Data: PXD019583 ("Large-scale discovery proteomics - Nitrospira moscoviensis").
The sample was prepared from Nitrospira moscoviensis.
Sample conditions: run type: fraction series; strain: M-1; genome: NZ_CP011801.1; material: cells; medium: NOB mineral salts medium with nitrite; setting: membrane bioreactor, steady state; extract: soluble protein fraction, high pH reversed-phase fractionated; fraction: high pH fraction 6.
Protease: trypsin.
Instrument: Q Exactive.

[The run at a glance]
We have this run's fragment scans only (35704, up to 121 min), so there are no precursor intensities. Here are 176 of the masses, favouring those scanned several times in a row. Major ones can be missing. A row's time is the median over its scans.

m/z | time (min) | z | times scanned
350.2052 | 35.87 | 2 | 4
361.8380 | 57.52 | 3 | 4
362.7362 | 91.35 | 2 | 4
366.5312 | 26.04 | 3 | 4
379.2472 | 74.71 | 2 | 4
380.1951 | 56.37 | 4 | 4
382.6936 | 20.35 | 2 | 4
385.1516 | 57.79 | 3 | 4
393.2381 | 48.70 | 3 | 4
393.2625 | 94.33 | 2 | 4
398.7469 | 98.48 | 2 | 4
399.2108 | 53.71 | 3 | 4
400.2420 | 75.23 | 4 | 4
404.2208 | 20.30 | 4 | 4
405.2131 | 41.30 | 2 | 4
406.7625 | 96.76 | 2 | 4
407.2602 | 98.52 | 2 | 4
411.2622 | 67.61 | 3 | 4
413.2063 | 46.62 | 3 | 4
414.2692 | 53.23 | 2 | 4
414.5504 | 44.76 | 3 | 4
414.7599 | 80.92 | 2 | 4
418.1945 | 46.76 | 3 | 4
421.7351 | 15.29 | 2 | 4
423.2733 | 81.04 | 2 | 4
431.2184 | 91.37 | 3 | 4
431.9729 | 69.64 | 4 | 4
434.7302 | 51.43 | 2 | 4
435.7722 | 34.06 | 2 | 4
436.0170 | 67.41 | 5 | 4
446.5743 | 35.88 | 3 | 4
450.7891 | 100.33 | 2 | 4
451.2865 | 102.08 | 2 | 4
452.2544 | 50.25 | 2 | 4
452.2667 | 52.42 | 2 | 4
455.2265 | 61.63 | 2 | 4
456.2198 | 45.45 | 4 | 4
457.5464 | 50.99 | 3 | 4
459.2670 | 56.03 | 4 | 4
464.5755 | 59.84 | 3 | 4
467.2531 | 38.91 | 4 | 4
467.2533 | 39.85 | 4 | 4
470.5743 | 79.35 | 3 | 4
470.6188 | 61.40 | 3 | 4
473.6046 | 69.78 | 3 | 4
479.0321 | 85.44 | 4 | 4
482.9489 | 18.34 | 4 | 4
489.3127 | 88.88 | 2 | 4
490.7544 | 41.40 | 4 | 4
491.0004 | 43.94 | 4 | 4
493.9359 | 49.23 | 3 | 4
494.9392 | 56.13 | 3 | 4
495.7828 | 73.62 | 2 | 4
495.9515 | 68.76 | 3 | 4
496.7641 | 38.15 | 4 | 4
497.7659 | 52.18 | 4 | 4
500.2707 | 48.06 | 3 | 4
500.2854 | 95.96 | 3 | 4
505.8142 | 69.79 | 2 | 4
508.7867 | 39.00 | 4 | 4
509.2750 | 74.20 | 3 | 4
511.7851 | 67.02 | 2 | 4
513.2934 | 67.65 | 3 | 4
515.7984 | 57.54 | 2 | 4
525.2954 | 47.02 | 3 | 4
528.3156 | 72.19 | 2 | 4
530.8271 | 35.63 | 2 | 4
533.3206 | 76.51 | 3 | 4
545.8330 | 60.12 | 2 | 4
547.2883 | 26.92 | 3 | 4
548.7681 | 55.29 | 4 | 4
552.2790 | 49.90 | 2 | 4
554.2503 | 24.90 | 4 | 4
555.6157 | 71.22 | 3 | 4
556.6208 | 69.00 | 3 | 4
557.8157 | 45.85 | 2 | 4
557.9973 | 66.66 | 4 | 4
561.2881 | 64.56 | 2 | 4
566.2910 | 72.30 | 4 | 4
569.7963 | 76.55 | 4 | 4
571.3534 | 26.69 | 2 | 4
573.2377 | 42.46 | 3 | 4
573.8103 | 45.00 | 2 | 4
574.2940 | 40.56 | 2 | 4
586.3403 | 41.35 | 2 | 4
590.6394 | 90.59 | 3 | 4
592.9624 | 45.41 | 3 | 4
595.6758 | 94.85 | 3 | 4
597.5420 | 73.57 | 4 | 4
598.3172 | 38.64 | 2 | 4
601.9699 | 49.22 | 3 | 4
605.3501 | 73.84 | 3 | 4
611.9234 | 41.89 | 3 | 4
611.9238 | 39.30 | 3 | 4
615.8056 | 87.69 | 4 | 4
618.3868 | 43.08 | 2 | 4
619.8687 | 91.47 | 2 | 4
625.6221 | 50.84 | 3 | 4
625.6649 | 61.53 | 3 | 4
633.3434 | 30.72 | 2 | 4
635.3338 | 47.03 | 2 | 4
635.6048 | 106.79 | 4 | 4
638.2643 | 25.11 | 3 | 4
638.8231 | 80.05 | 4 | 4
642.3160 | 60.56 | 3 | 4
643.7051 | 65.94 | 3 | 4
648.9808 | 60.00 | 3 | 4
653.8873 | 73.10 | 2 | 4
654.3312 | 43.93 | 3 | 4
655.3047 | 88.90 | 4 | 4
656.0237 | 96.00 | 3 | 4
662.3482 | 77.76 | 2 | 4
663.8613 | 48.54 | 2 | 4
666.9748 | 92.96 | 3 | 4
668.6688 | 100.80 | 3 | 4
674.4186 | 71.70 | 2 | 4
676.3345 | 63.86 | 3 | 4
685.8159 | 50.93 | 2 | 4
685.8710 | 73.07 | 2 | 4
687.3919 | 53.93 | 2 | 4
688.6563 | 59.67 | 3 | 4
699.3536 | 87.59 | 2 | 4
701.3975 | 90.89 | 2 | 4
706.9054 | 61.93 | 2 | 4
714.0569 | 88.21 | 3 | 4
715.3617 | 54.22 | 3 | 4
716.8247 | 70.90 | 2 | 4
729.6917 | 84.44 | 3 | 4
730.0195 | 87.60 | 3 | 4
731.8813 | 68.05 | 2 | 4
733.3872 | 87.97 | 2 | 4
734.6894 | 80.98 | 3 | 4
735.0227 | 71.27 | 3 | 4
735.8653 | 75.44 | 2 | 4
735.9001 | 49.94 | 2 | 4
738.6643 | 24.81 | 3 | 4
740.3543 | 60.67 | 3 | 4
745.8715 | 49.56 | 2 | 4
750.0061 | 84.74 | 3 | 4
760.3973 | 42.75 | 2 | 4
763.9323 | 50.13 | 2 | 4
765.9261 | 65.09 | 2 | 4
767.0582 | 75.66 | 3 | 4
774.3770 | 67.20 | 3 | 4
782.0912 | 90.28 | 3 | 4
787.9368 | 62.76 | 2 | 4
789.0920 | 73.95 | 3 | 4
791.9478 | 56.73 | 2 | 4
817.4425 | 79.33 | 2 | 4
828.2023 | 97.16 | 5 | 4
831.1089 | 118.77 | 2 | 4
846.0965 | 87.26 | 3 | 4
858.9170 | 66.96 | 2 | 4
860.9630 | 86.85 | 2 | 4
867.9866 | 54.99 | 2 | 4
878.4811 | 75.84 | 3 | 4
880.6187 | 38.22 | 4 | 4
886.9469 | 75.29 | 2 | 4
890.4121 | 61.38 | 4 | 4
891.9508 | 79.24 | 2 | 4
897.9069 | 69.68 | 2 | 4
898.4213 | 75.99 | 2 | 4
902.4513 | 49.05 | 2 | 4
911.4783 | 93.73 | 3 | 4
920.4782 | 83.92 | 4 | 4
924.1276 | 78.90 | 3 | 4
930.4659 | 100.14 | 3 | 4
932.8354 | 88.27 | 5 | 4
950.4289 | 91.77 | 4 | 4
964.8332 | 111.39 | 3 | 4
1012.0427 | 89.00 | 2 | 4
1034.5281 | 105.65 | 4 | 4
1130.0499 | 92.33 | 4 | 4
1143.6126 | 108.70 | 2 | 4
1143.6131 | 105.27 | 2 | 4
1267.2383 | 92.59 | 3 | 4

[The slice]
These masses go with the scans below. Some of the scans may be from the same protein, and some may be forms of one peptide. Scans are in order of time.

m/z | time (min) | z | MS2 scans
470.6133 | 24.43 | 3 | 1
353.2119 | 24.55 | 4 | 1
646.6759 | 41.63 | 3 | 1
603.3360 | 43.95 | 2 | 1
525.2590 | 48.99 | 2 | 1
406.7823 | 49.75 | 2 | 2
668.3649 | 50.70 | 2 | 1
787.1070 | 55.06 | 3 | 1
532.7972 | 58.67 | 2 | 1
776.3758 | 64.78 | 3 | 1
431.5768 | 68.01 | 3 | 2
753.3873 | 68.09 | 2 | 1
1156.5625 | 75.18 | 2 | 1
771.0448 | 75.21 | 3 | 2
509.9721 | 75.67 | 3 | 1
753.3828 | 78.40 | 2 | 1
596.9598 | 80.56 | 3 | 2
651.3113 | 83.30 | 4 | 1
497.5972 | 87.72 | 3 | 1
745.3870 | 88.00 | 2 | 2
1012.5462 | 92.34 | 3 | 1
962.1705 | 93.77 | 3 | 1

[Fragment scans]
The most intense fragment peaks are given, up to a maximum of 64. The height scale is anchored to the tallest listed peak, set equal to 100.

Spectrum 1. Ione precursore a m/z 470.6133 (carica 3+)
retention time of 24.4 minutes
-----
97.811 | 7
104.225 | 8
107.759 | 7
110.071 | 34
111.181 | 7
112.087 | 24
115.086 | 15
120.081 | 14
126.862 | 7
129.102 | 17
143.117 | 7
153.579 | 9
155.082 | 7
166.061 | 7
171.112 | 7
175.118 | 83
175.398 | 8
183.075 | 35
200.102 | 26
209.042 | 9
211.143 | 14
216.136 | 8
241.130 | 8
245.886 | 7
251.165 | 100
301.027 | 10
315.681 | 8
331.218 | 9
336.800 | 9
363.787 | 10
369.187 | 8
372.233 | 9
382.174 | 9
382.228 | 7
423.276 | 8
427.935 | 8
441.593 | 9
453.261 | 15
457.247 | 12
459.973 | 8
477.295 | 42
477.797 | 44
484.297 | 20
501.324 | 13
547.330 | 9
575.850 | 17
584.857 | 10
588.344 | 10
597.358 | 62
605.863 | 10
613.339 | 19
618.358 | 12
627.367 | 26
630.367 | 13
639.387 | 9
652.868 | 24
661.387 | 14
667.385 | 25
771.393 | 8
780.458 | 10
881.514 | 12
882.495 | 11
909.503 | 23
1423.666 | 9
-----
Best match: AQTRPLIEGIRR (confidence 0.99)
What each peak is:
112.087: Imm-R-NH3
143.117: internal-GI-CO
171.112: internal-GI
175.118: y1
183.075: b2-NH3
200.102: b2
211.143: internal-PL
251.165: y4^2+
315.681: y5^2+
331.218: y2
372.233: y6^2+
382.228: b7-NH3^2+
457.247: b4
477.295: y8^2+
477.797: y8^2+ 13C
484.297: y4-NH3
501.324: y4
597.358: y10-NH3^2+
605.863: y10^2+
613.339: y5-NH3
618.358: b11^2+
630.367: y5
639.387: a6
661.387: y11-NH3^2+
667.385: b6
780.458: b7
881.514: a8
909.503: b8

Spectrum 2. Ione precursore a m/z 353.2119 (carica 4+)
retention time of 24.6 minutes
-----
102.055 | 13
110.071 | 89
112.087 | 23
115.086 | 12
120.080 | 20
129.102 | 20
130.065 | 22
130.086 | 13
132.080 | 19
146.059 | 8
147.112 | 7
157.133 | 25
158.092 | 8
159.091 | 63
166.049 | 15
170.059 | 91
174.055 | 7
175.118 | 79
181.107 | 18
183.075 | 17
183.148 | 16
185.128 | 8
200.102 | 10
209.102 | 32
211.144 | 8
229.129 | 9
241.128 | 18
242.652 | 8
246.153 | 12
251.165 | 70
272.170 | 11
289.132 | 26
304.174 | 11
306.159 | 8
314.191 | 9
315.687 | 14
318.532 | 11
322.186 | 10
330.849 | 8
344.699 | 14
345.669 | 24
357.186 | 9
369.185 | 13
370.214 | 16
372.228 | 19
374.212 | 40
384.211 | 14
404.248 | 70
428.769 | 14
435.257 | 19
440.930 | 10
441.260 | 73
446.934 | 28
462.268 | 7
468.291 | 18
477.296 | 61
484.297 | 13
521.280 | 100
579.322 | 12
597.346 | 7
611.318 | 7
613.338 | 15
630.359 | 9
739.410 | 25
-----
Same neutral mass as scan 1, at another charge and at about the same time. The peaks in common include that scan's b2, y1, y4^2+, y5, y5^2+, y6^2+ and y8^2+.
Best match: AQTRPLIEGIRR (confidence 0.99)
What each peak is:
102.055: Imm-E
112.087: Imm-R-NH3
158.092: y1-NH3
175.118: y1
183.075: b2-NH3
200.102: b2
229.129: b4^2+
242.652: y4-NH3^2+
251.165: y4^2+
314.191: y2-NH3
315.687: y5^2+
318.532: y8^3+
372.228: y6^2+
404.248: y10^3+
428.769: y7^2+
446.934: y11^3+
468.291: y8-H2O^2+
477.296: y8^2+
484.297: y4-NH3
613.338: y5-NH3
630.359: y5

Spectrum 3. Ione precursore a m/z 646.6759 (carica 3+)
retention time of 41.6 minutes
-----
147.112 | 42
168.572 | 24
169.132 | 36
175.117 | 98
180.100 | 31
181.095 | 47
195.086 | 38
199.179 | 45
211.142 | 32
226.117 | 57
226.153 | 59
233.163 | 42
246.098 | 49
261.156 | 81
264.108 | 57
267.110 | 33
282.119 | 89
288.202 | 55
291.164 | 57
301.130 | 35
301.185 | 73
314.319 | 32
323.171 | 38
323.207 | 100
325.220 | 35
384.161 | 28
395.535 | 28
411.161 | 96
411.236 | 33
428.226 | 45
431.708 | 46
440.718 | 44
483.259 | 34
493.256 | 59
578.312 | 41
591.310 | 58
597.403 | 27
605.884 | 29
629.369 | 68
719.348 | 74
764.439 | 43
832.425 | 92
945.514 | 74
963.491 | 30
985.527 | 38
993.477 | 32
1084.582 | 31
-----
Best match: GSHEPPKFIILQYHGSK (confidence 0.99)
What each peak is:
147.112: y1
264.108: b3-H2O
282.119: b3
291.164: y3
323.207: internal-PPK
411.161: b4
428.226: y4
431.708: b8-H2O^2+
440.718: b8^2+
719.348: y6
764.439: y13^2+
832.425: y7
945.514: y8

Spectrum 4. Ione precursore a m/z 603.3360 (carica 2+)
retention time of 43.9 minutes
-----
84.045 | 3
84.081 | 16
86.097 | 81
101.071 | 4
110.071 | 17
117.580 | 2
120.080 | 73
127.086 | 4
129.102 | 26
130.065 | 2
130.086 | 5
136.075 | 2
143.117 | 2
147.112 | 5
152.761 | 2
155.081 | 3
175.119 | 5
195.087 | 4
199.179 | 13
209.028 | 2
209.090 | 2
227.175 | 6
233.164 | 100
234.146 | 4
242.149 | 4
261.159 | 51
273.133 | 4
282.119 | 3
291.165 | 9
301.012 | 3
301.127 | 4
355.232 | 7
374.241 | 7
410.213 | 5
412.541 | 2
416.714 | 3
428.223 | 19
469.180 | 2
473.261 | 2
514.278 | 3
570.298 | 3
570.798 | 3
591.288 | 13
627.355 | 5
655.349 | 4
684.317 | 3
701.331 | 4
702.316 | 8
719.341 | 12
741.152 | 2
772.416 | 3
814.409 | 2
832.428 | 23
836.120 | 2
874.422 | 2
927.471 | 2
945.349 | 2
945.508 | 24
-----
Against scan 3, this peptide measures about 732.35 Da lighter. Recurring here: scan 3's y1, y3, y4, y6, y7 and y8.
Best match: FIILQYHGSK (confidence 0.99)
What each peak is:
84.045: Imm-Q-NH3
84.081: Imm-K-NH3
86.097: Imm-L/I
101.071: Imm-Q
110.071: Imm-H
120.080: Imm-F
129.102: y1-H2O
130.086: y1-NH3
136.075: Imm-Y
147.112: y1
195.087: internal-HG
199.179: internal-II-CO
227.175: internal-II
233.164: a2
234.146: y2
242.149: internal-LQ
261.159: b2
273.133: internal-YH-CO
282.119: internal-HGS
291.165: y3
301.127: internal-YH
355.232: internal-ILQ
374.241: b3
410.213: y4-H2O
416.714: y7^2+
428.223: y4
473.261: y8^2+
591.288: y5
701.331: y6-H2O
702.316: y6-NH3
719.341: y6
814.409: y7-H2O
832.428: y7
945.508: y8

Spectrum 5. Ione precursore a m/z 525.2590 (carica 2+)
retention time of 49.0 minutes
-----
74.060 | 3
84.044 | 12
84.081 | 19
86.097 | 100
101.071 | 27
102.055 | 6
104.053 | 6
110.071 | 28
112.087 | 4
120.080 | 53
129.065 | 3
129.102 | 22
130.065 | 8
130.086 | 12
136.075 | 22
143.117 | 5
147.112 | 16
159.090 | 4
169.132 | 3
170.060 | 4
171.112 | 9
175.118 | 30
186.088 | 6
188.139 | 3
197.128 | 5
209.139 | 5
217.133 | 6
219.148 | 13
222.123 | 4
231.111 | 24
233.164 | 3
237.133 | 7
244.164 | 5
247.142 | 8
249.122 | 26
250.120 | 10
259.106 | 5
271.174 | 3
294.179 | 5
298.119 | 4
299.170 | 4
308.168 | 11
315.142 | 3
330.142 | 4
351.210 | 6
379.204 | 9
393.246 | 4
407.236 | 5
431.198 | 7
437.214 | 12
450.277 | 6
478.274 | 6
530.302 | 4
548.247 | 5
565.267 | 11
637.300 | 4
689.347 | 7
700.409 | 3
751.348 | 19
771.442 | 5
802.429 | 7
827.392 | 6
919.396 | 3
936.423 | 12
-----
Best match: IGQWQFDR (confidence 0.99)
What each peak is:
84.044: Imm-Q-NH3
86.097: Imm-L/I
101.071: Imm-Q
112.087: Imm-R-NH3
120.080: Imm-F
143.117: a2
159.090: Imm-W
171.112: b2
175.118: y1
271.174: a3
299.170: b3
431.198: y6-H2O^2+
437.214: y3
548.247: y4-NH3
565.267: y4
751.348: y5
919.396: y7-NH3
936.423: y7

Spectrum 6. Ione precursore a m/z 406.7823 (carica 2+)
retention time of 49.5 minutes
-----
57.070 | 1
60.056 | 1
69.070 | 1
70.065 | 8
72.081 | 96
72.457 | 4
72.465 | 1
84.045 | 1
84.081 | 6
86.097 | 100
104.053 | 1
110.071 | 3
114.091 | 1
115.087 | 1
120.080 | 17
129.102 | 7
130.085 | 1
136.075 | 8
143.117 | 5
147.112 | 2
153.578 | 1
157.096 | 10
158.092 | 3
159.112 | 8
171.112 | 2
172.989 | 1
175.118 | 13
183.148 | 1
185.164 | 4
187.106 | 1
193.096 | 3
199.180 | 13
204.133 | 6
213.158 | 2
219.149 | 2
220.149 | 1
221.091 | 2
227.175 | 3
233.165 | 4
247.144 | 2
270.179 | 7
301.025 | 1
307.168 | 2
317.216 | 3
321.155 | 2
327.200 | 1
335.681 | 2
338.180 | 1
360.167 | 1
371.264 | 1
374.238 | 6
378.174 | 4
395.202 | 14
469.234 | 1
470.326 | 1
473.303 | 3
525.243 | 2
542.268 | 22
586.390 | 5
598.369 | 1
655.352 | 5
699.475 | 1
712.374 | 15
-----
Best match: IILVGLGK (confidence 0.99)
What each peak is:
72.081: Imm-V
84.081: Imm-K-NH3
86.097: Imm-L/I
129.102: y1-H2O
130.085: y1-NH3
143.117: internal-GL-CO
147.112: y1
171.112: internal-GL
185.164: internal-LV-CO
187.106: y2-NH3
199.180: a2
204.133: y2
213.158: internal-LV
227.175: b2
317.216: y3
327.200: internal-VGLG
374.238: y4
473.303: y5
586.390: y6
699.475: y7
Further peaks fit a co-eluting peptide: VGLFGYR/2 at m/z 406.23, with b2 157.096, y1 175.118, b3 270.179, y2 338.180, y3 395.202, y4 542.268, y5 655.352, y6 712.374

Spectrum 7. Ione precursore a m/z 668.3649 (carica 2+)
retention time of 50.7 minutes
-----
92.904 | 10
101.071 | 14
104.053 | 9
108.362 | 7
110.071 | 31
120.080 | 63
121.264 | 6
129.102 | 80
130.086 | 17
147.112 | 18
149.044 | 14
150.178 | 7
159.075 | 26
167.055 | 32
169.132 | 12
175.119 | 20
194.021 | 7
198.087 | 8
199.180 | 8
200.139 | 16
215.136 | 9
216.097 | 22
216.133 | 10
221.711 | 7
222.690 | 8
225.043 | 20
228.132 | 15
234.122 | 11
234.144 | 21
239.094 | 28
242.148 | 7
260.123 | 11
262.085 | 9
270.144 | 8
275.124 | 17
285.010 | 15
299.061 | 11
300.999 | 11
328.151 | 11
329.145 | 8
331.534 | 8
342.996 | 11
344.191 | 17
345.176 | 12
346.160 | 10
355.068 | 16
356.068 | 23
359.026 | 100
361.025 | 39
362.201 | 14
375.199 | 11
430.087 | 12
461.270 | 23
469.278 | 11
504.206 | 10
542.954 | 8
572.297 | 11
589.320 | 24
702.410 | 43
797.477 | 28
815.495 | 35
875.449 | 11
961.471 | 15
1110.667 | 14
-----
Best match: TGTNFIIQVQSK (confidence 0.99)
What each peak is:
101.071: Imm-Q
120.080: Imm-F
129.102: y1-H2O
130.086: y1-NH3
147.112: y1
159.075: b2
216.133: y2-H2O
234.144: y2
260.123: b3
344.191: y3-H2O
345.176: y3-NH3
362.201: y3
375.199: internal-NFI
461.270: y4
469.278: internal-IQVQ
504.206: b5-NH3
572.297: y5-NH3
702.410: y6
797.477: y7-H2O
815.495: y7
875.449: b8

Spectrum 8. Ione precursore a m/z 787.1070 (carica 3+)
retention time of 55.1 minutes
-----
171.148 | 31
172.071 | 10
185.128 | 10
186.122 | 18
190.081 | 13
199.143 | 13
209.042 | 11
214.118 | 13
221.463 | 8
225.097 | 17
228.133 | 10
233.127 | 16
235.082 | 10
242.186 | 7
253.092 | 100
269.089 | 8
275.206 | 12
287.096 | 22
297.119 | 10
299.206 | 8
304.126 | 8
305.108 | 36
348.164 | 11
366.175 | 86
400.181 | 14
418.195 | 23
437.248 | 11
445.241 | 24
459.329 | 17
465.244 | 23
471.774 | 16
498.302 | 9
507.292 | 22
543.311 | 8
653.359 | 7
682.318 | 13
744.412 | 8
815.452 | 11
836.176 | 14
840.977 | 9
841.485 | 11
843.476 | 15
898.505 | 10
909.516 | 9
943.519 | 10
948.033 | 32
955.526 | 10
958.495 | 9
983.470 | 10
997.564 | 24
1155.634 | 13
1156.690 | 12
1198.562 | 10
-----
Best match: DHLVVDTGGGAILRPANVDALKK (confidence 0.90)
What each peak is:
171.148: internal-VV-CO
172.071: internal-GGG
185.128: internal-AI
186.122: internal-NV-CO
199.143: internal-VV
214.118: internal-NV
225.097: a2
233.127: b4^2+
235.082: b2-H2O
242.186: internal-LK
253.092: b2
275.206: y2
348.164: b3-H2O
366.175: b3
400.181: internal-ANVD
437.248: a4
459.329: y4
465.244: b4
840.977: y17^2+
841.485: y8-NH3
898.505: y18^2+
948.033: y19^2+
997.564: y20^2+

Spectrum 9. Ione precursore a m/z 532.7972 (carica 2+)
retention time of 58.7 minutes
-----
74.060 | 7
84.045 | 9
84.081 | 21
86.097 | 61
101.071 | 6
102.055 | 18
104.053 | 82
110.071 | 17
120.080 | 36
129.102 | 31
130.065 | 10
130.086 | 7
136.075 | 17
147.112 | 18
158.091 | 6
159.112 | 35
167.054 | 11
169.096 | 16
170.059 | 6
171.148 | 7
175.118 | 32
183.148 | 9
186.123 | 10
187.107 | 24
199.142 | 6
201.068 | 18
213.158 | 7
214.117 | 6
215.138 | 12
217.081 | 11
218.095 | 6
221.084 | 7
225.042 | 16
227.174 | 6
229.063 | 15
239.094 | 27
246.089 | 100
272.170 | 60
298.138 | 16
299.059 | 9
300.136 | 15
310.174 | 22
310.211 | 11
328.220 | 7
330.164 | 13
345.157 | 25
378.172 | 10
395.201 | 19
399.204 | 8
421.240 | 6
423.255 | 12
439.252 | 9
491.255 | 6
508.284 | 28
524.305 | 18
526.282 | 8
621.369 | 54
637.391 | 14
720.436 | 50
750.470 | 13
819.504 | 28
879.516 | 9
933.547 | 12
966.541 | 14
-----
Best match: MNVVLIGYR (confidence 0.99)
What each peak is:
86.097: Imm-L/I
104.053: Imm-M
136.075: Imm-Y
158.091: y1-NH3
171.148: internal-VV-CO
175.118: y1
186.123: internal-NV-CO
199.142: internal-VV
213.158: internal-VL
214.117: internal-NV
218.095: a2
227.174: internal-LI
229.063: b2-NH3
246.089: b2
345.157: b3
378.172: y3-NH3
395.201: y3
491.255: y4-NH3
508.284: y4
621.369: y5
720.436: y6
819.504: y7
933.547: y8
Further peaks fit a co-eluting peptide: VSELLTLYK/2 at m/z 533.31, with y1 147.112, b2 187.107, y2 310.174, y3 423.255, y4 524.305, y5 637.391, y6 750.470, y7 879.516, y8 966.541

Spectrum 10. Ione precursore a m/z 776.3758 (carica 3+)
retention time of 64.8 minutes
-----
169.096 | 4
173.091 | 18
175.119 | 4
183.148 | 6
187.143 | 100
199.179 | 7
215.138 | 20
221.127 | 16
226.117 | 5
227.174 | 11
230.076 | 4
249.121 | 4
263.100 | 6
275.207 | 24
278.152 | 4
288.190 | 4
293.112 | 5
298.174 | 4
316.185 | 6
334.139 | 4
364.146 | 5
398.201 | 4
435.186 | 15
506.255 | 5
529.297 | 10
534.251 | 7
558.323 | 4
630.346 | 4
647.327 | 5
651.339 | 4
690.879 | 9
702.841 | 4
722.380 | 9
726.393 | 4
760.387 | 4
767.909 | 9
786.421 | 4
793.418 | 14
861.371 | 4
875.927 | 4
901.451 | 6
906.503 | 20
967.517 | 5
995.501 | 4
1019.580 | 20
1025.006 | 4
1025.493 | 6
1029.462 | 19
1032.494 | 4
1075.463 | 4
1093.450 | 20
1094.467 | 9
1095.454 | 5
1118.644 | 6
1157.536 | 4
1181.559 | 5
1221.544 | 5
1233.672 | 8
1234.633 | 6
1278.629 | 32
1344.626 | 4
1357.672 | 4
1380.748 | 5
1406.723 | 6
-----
Best match: TITFDTGGISLKPAENM[Oxidation]EQMK (confidence 0.85); something unlisted (confidence 0.15)
What each peak is:
187.143: a2
215.138: b2
278.152: y2
288.190: a3
298.174: b3-H2O
316.185: b3
364.146: internal-TFD
861.371: y7-CH4SO
1025.493: b19^2+
1029.462: y9-CH4SO
1075.463: y9-H2O
1093.450: y9
1221.544: y10
1357.672: y12-CH4SO

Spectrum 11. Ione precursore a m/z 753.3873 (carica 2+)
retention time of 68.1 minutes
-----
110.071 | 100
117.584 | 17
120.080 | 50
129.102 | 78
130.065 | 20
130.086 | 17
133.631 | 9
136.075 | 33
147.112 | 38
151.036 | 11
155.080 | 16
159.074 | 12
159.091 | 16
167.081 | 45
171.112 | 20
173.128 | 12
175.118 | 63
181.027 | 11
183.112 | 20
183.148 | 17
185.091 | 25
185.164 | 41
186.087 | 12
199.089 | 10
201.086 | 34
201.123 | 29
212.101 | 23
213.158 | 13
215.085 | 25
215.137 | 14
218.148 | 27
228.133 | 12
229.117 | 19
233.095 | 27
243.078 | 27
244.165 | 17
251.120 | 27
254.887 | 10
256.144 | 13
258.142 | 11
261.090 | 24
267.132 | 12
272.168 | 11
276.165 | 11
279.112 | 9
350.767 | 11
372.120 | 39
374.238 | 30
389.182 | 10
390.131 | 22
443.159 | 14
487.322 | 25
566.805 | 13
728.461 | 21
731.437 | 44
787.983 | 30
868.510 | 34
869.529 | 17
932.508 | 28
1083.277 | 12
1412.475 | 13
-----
Best match: EMEALGM[Oxidation]GALLGVAK (confidence 0.99)
What each peak is:
129.102: y1-H2O
130.086: y1-NH3
147.112: y1
201.123: y2-NH3
218.148: y2
228.133: internal-GVA
233.095: a2
243.078: b2-H2O
261.090: b2
372.120: b3-H2O
374.238: y4
389.182: internal-ALGM[Oxidation]
390.131: b3
443.159: b4-H2O
487.322: y5
728.461: y8
932.508: y10

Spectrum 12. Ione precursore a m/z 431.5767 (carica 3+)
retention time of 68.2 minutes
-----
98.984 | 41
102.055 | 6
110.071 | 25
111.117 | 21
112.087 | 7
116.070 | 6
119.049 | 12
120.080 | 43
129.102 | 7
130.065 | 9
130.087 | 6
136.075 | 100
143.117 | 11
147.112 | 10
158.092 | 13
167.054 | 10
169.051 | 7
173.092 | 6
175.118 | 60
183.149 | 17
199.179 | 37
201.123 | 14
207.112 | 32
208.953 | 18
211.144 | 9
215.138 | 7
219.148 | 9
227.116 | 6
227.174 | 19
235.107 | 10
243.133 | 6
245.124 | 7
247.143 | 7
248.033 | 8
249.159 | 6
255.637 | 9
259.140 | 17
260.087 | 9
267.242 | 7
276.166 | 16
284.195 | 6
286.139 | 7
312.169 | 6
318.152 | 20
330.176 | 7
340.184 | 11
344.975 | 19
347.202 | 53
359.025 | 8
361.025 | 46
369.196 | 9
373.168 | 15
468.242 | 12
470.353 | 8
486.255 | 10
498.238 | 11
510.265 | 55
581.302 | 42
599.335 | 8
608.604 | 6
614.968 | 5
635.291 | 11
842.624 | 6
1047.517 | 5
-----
Best match: LILSDGLAYATR (confidence 0.99)
What each peak is:
112.087: Imm-R-NH3
136.075: Imm-Y
158.092: y1-NH3
173.092: internal-AT
175.118: y1
199.179: a2
201.123: internal-LS
207.112: internal-AY-CO
227.174: b2
235.107: internal-AY
255.637: y4^2+
259.140: y2-NH3
260.087: internal-SDG
276.166: y2
286.139: internal-DGL
330.176: y3-NH3
347.202: y3
373.168: internal-LSDG
510.265: y4
581.302: y5
599.335: b6

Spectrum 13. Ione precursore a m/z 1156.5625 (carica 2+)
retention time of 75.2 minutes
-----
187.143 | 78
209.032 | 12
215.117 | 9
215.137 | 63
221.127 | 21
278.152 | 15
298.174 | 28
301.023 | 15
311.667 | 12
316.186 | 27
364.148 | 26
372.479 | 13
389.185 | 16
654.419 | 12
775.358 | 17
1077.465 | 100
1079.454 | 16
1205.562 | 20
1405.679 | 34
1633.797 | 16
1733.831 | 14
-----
Best match: TITFDTGGISLKPAENMEQMK isolated at M+1 (confidence 0.90)
What each peak is:
187.143: a2
215.137: b2
278.152: y2
298.174: b3-H2O
316.186: b3
364.148: internal-TFD
389.185: y3-NH3
775.358: b8-H2O
1077.465: y9
1205.562: y10
1405.679: y12
1733.831: y16

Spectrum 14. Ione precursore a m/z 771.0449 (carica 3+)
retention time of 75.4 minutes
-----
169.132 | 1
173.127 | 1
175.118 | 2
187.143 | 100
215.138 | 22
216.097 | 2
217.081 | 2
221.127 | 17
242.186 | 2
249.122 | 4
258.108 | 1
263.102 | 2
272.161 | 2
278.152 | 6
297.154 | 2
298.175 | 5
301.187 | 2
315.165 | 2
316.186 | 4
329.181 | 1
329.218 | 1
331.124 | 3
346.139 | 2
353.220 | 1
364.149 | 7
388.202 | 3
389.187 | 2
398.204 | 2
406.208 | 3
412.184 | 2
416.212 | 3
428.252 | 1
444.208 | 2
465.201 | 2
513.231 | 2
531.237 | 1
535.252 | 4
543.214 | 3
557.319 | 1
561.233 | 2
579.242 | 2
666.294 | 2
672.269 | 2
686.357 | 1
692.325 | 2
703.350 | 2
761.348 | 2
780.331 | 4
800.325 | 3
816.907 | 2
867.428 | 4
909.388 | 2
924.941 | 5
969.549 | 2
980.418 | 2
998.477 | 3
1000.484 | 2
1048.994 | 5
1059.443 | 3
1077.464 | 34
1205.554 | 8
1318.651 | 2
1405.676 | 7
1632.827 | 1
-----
Relative to scan 10, this peptide measures about 15.99 Da lighter. Shared peaks include that scan's b2, b3 and y2. Moved by the same mass: scan 10's y9 to 1077.464, y10 to 1205.554.
Best match: TITFDTGGISLKPAENMEQMK (confidence 0.99)
What each peak is:
187.143: a2
215.138: b2
216.097: internal-TGG
217.081: internal-DT
221.127: internal-TF-CO
242.186: internal-LK
249.122: internal-TF
258.108: internal-EQ
263.102: internal-FD
278.152: y2
298.175: b3-H2O
315.165: internal-GGIS
316.186: b3
329.181: internal-TGGI
329.218: internal-SLK
331.124: internal-DTGG
346.139: internal-TFD-H2O
364.149: internal-TFD
388.202: y3-H2O
389.187: y3-NH3
406.208: y3
412.184: internal-PAEN
535.252: y4
666.294: y5
703.350: y12^2+
780.331: y6
816.907: y15^2+
867.428: y16^2+
909.388: y7
924.941: y17^2+
980.418: y8
998.477: y18^2+
1048.994: y19^2+
1059.443: y9-H2O
1077.464: y9
1205.554: y10
1318.651: y11
1405.676: y12
1632.827: y15

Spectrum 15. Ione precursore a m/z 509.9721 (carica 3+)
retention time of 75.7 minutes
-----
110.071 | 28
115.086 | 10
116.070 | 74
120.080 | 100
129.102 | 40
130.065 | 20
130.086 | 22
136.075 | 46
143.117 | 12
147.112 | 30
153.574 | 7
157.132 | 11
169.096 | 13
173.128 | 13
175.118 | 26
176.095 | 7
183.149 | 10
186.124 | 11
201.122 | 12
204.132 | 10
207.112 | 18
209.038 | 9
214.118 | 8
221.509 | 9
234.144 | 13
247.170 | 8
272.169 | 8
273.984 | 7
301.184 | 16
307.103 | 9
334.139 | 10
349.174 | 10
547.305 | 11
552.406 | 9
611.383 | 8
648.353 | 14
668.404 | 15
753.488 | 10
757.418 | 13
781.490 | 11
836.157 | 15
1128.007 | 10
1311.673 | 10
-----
Best match: RLLLDGIVTVVDSK (confidence 0.99)
What each peak is:
129.102: y1-H2O
130.086: y1-NH3
147.112: y1
234.144: y2
349.174: y3
547.305: y5
611.383: b5
648.353: y6
668.404: b6
781.490: b7

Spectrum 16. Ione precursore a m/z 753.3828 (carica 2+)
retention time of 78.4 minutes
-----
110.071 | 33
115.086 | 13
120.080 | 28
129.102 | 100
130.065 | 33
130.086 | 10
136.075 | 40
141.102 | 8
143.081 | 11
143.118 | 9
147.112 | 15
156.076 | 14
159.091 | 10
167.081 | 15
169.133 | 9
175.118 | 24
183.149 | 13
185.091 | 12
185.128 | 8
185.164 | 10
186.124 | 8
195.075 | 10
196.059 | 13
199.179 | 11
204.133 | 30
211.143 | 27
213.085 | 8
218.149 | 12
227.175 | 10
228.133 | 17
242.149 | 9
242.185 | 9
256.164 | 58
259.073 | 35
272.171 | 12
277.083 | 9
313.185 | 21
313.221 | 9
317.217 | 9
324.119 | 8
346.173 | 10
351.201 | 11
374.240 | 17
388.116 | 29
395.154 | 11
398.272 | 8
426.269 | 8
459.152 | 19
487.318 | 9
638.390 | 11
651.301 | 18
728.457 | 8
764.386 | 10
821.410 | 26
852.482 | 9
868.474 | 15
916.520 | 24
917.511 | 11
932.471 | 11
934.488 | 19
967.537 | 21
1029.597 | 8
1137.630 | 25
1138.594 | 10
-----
Same precursor as scan 11, but 10 min later. A modification may sit on another residue here, which would move the fragments between the two sites. Shared peaks include that scan's y1, y2, y4, y5 and y8.
Best match: EM[Oxidation]EALGMGALLGVAK (confidence 0.99)
What each peak is:
129.102: y1-H2O
130.086: y1-NH3
147.112: y1
213.085: b2-CH4SO
218.149: y2
259.073: b2-H2O
277.083: b2
317.217: y3
374.240: y4
388.116: b3-H2O
459.152: b4-H2O
487.318: y5
728.457: y8
916.520: y10
1029.597: y11

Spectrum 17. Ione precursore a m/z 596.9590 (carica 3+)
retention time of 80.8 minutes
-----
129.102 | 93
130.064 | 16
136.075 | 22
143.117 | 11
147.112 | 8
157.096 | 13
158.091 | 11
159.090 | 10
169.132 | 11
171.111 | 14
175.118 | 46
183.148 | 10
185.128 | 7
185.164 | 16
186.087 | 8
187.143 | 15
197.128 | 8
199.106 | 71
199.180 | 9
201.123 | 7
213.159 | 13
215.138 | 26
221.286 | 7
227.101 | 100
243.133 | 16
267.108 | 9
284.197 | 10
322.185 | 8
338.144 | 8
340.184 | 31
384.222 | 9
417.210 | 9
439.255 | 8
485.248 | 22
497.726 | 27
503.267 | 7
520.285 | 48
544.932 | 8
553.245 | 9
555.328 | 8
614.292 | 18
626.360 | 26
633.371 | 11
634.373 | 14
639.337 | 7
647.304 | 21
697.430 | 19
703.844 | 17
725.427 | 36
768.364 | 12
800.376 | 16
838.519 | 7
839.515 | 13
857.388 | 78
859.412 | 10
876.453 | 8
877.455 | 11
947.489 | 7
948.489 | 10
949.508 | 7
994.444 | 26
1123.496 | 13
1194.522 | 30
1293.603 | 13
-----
Best match: GVPEIVAEHGWEYFR (confidence 0.99)
What each peak is:
129.102: a2
136.075: Imm-Y
143.117: internal-VA-CO
157.096: b2
158.091: y1-NH3
159.090: Imm-W
169.132: internal-VP-CO
171.111: internal-VA
175.118: y1
185.164: internal-IV-CO
197.128: internal-VP
199.106: internal-PE-CO
213.159: internal-IV
227.101: internal-PE
243.133: y3^2+
267.108: internal-EH
284.197: internal-IVA
322.185: y2
338.144: internal-AEH
340.184: internal-PEI
439.255: internal-VPEI
485.248: y3
497.726: y7^2+
544.932: y13^3+
553.245: y8-H2O^2+
614.292: y4
647.304: y10^2+
703.844: y11^2+
768.364: y12^2+
800.376: y5
857.388: y6
994.444: y7
1123.496: y8
1194.522: y9
1293.603: y10
Further peaks fit a co-eluting peptide: RLEVGAVLANEIPTFR/3 at m/z 595.67, with y4 520.285, b6 626.360, y5 633.371, b7 725.427, y7 876.453, y8 947.489

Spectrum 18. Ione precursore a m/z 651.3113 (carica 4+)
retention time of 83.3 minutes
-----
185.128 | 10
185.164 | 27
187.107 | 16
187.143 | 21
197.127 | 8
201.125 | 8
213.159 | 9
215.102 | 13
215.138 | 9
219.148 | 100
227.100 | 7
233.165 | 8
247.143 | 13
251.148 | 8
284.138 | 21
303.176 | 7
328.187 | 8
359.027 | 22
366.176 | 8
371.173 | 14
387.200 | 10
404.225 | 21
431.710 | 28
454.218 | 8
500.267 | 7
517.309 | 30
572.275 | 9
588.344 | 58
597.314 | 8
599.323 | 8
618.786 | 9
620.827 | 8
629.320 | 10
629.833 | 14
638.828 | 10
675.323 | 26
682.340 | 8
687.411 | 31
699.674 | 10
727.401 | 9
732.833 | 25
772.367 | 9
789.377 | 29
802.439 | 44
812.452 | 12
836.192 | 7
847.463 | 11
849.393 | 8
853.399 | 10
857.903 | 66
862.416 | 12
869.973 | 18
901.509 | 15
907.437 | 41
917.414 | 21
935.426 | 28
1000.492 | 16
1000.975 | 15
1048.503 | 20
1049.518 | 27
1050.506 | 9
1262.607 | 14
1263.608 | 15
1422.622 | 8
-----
Best match: FVGDSPWVHLDIASTDWSERER (confidence 0.90)
What each peak is:
219.148: a2
247.143: b2
366.176: internal-HLD
371.173: internal-SPW
431.710: y6^2+
572.275: y14^3+
618.786: y10^2+
675.323: y11^2+
699.674: y17^3+
732.833: y12^2+
789.377: y13^2+
849.393: y14-NH3^2+
857.903: y14^2+
862.416: y6
907.437: y15^2+
1000.492: y16^2+
Further peaks fit a co-eluting peptide: LTFHADSYLVDVALTQR/3 at m/z 650.34, with b2 215.138, y2 303.176, y3 404.225, y4 517.309, y5 588.344, y6 687.411, y7 802.439, y8 901.509, b8 935.426, b9 1048.503, b11 1262.607

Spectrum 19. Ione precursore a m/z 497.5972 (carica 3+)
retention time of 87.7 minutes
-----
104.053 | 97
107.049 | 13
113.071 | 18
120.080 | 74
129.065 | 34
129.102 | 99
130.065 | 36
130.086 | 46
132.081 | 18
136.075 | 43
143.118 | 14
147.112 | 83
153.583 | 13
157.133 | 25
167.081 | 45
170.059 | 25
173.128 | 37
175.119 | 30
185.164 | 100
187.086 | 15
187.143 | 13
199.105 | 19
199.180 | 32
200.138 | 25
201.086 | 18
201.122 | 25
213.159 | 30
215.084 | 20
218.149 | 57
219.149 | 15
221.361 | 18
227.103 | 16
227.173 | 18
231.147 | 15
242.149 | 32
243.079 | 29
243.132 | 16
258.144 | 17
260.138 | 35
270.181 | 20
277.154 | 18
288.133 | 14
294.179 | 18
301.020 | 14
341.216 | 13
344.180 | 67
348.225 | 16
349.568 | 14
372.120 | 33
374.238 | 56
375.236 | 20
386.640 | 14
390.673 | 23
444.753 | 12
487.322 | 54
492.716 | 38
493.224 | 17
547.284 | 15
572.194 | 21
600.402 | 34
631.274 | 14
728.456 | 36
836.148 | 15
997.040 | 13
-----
Best match: EMEALGMGALLGVAK isolated at M+1 (confidence 0.99)
What each peak is:
104.053: Imm-M
129.102: y1-H2O
130.086: y1-NH3
147.112: y1
200.138: y2-H2O
201.122: y2-NH3
218.149: y2
242.149: internal-ALG
243.079: b2-H2O
270.181: internal-LGV
341.216: internal-LGVA
372.120: b3-H2O
374.238: y4
487.322: y5
600.402: y6
631.274: b6
728.456: y8

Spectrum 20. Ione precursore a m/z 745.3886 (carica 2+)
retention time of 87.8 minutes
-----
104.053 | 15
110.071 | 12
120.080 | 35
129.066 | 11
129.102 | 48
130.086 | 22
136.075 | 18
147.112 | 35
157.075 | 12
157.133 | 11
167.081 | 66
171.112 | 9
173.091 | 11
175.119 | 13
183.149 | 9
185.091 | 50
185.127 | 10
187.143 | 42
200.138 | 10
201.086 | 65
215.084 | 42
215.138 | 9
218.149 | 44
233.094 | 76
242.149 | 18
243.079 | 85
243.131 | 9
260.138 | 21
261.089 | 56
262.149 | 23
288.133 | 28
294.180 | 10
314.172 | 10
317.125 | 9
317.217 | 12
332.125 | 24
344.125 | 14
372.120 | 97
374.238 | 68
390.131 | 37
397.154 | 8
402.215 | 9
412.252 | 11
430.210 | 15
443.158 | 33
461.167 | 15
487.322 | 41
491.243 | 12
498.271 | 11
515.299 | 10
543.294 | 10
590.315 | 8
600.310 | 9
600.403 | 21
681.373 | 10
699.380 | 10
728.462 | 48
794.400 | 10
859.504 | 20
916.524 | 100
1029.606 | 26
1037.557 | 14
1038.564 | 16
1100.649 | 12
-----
Compared with scan 16, this peptide measures about 15.99 Da lighter. Recurring here: that scan's y1, y2, y3, y4, y5, y8, y10 and y11. Moved by the same mass: scan 16's b2 to 261.089.
Best match: EMEALGMGALLGVAK (confidence 0.99)
What each peak is:
104.053: Imm-M
129.066: internal-GA
129.102: y1-H2O
130.086: y1-NH3
147.112: y1
157.133: internal-AL-CO
171.112: internal-LG
173.091: internal-EA-CO
185.127: internal-AL
200.138: y2-H2O
201.086: internal-EA
218.149: y2
233.094: a2
242.149: internal-ALG
243.079: b2-H2O
261.089: b2
314.172: internal-EAL
317.125: internal-GMGA
317.217: y3
332.125: internal-MEA
372.120: b3-H2O
374.238: y4
390.131: b3
443.158: b4-H2O
461.167: b4
487.322: y5
600.403: y6
728.462: y8
859.504: y9
916.524: y10
1029.606: y11
1100.649: y12

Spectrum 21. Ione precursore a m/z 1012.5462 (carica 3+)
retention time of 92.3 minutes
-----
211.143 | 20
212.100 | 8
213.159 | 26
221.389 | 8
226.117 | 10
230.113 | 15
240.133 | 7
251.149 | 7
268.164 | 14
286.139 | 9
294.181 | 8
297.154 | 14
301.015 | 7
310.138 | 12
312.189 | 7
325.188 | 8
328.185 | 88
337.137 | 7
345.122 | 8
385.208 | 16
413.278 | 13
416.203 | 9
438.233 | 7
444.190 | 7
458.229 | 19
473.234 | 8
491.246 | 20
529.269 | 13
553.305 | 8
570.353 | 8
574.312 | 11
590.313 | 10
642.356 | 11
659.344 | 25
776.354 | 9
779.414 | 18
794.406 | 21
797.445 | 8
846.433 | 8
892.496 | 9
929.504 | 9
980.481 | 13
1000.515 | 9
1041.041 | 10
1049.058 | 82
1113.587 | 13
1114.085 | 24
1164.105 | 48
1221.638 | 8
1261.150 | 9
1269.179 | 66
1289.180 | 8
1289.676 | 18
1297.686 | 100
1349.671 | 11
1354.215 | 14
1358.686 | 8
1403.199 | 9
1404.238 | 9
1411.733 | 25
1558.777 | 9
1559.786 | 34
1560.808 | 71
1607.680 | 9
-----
Best match: IVDIGPITEPAAPARDELANVLHLAPGER isolated at M+1 (confidence 0.99)
What each peak is:
211.143: internal-PI
213.159: b2
226.117: internal-APG
240.133: internal-PAA
251.149: internal-LH
268.164: internal-IGP
286.139: internal-DIG
294.181: internal-PIT-H2O
312.189: internal-PIT
328.185: b3
385.208: internal-VDIG
438.233: y8-NH3^2+
458.229: y4
529.269: y5
553.305: y10^2+
642.356: y6
779.414: y7
892.496: y8
929.504: y17^2+
1049.058: y20^2+
1113.587: y21^2+
1114.085: y21^2+ 13C
1164.105: y22^2+
1269.179: y24^2+
1289.180: b25^2+
1289.676: b25^2+ 13C
1297.686: y25^2+
1354.215: y26^2+
1411.733: y27^2+

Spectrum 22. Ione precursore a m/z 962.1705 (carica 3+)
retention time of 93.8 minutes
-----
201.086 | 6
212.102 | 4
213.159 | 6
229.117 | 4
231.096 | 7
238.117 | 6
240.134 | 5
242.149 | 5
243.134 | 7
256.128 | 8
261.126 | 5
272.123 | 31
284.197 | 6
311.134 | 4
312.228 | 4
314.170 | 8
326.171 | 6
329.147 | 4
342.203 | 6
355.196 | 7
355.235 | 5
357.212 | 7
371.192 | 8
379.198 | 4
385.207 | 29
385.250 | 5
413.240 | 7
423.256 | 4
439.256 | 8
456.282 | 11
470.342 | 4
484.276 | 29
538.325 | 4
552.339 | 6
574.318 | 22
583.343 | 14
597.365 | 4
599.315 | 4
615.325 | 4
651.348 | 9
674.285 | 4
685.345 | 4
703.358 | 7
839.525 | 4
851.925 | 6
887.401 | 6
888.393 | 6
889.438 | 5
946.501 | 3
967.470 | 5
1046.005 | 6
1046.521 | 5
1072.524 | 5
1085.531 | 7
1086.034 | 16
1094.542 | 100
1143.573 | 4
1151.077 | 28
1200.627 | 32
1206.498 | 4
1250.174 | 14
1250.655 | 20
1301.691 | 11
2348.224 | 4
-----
Best match: AAELVVLPGTVMSAAGDTMTEGGALPIRR isolated at M+1 (confidence 0.90)
What each peak is:
201.086: internal-AE
213.159: internal-LV
231.096: internal-TE
238.117: internal-PGT-H2O
242.149: internal-GAL
243.134: internal-EL
256.128: internal-PGT
272.123: b3
312.228: internal-LVV
314.170: internal-AEL
342.203: internal-ELV
355.196: internal-PGTV
357.212: a4
385.207: b4
413.240: internal-AELV
456.282: a5
484.276: b5
583.343: b6
651.348: y12^2+
839.525: y8
851.925: y17^2+
1046.005: y21^2+
1085.531: y22-H2O^2+
1086.034: y22-NH3^2+
1094.542: y22^2+
1151.077: y23^2+
1200.627: y24^2+
1250.174: y25^2+
1301.691: y12

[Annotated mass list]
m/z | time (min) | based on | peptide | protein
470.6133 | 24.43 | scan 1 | AQTRPLIEGIRR | pepA
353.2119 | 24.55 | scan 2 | AQTRPLIEGIRR | pepA
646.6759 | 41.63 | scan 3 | GSHEPPKFIILQYHGSK | pepA
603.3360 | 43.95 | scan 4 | FIILQYHGSK | pepA
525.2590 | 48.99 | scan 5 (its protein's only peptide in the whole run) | IGQWQFDR | Putative transcriptional regulator, AsnC family (A0A0K2GGE6) (rests on one peptide)
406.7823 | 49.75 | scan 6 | IILVGLGK | pepA
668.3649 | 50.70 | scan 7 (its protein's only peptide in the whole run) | TGTNFIIQVQSK | DUF4365 domain-containing protein (A0A0K2GHL4) (rests on one peptide)
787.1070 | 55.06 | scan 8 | DHLVVDTGGGAILRPANVDALKK | aroK
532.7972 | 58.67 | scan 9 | MNVVLIGYR | aroK
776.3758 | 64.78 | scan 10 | TITFDTGGISLKPAENM[Oxidation]EQMK | pepA
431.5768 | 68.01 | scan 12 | LILSDGLAYATR | pepA
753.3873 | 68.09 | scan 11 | EMEALGM[Oxidation]GALLGVAK | pepA
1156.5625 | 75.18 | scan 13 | TITFDTGGISLKPAENMEQMK isolated at M+1 | pepA
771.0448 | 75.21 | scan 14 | TITFDTGGISLKPAENMEQMK | pepA
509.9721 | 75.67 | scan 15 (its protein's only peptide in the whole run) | RLLLDGIVTVVDSK | Cobalamin synthesis protein P47K (A0A0K2GFX8) (rests on one peptide)
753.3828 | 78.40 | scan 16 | EM[Oxidation]EALGMGALLGVAK | pepA
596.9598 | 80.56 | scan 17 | GVPEIVAEHGWEYFR | aroK
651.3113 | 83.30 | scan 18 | FVGDSPWVHLDIASTDWSERER | pepA
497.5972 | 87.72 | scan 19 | EMEALGMGALLGVAK isolated at M+1 | pepA
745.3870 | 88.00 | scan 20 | EMEALGMGALLGVAK | pepA
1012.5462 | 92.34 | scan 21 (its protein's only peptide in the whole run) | IVDIGPITEPAAPARDELANVLHLAPGER isolated at M+1 | Glycosyl transferase family 28 C-terminal domain-containing protein (A0A0K2GE32) (rests on one peptide)
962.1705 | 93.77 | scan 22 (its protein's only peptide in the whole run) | AAELVVLPGTVMSAAGDTMTEGGALPIRR isolated at M+1 | Bifunctional IPC transferase and DIPP synthase (A0A0K2G7U2) (rests on one peptide)

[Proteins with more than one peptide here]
- Scans 1, 2, 3, 4, 6, 10, 11, 12, 13, 14, 16, 18, 19 and 20: 8 peptides of Probable cytosol aminopeptidase (pepA, A0A0K2G6Y2). These scans cover residues 77-84, 167-178, 227-258, 271-291, 357-368 and 457-478 of its 502 residues.
- Scans 8, 9 and 17: 3 peptides of Shikimate kinase (aroK, A0A0K2G759). These scans cover residues 1-9, 42-56 and 70-92 of its 166 residues.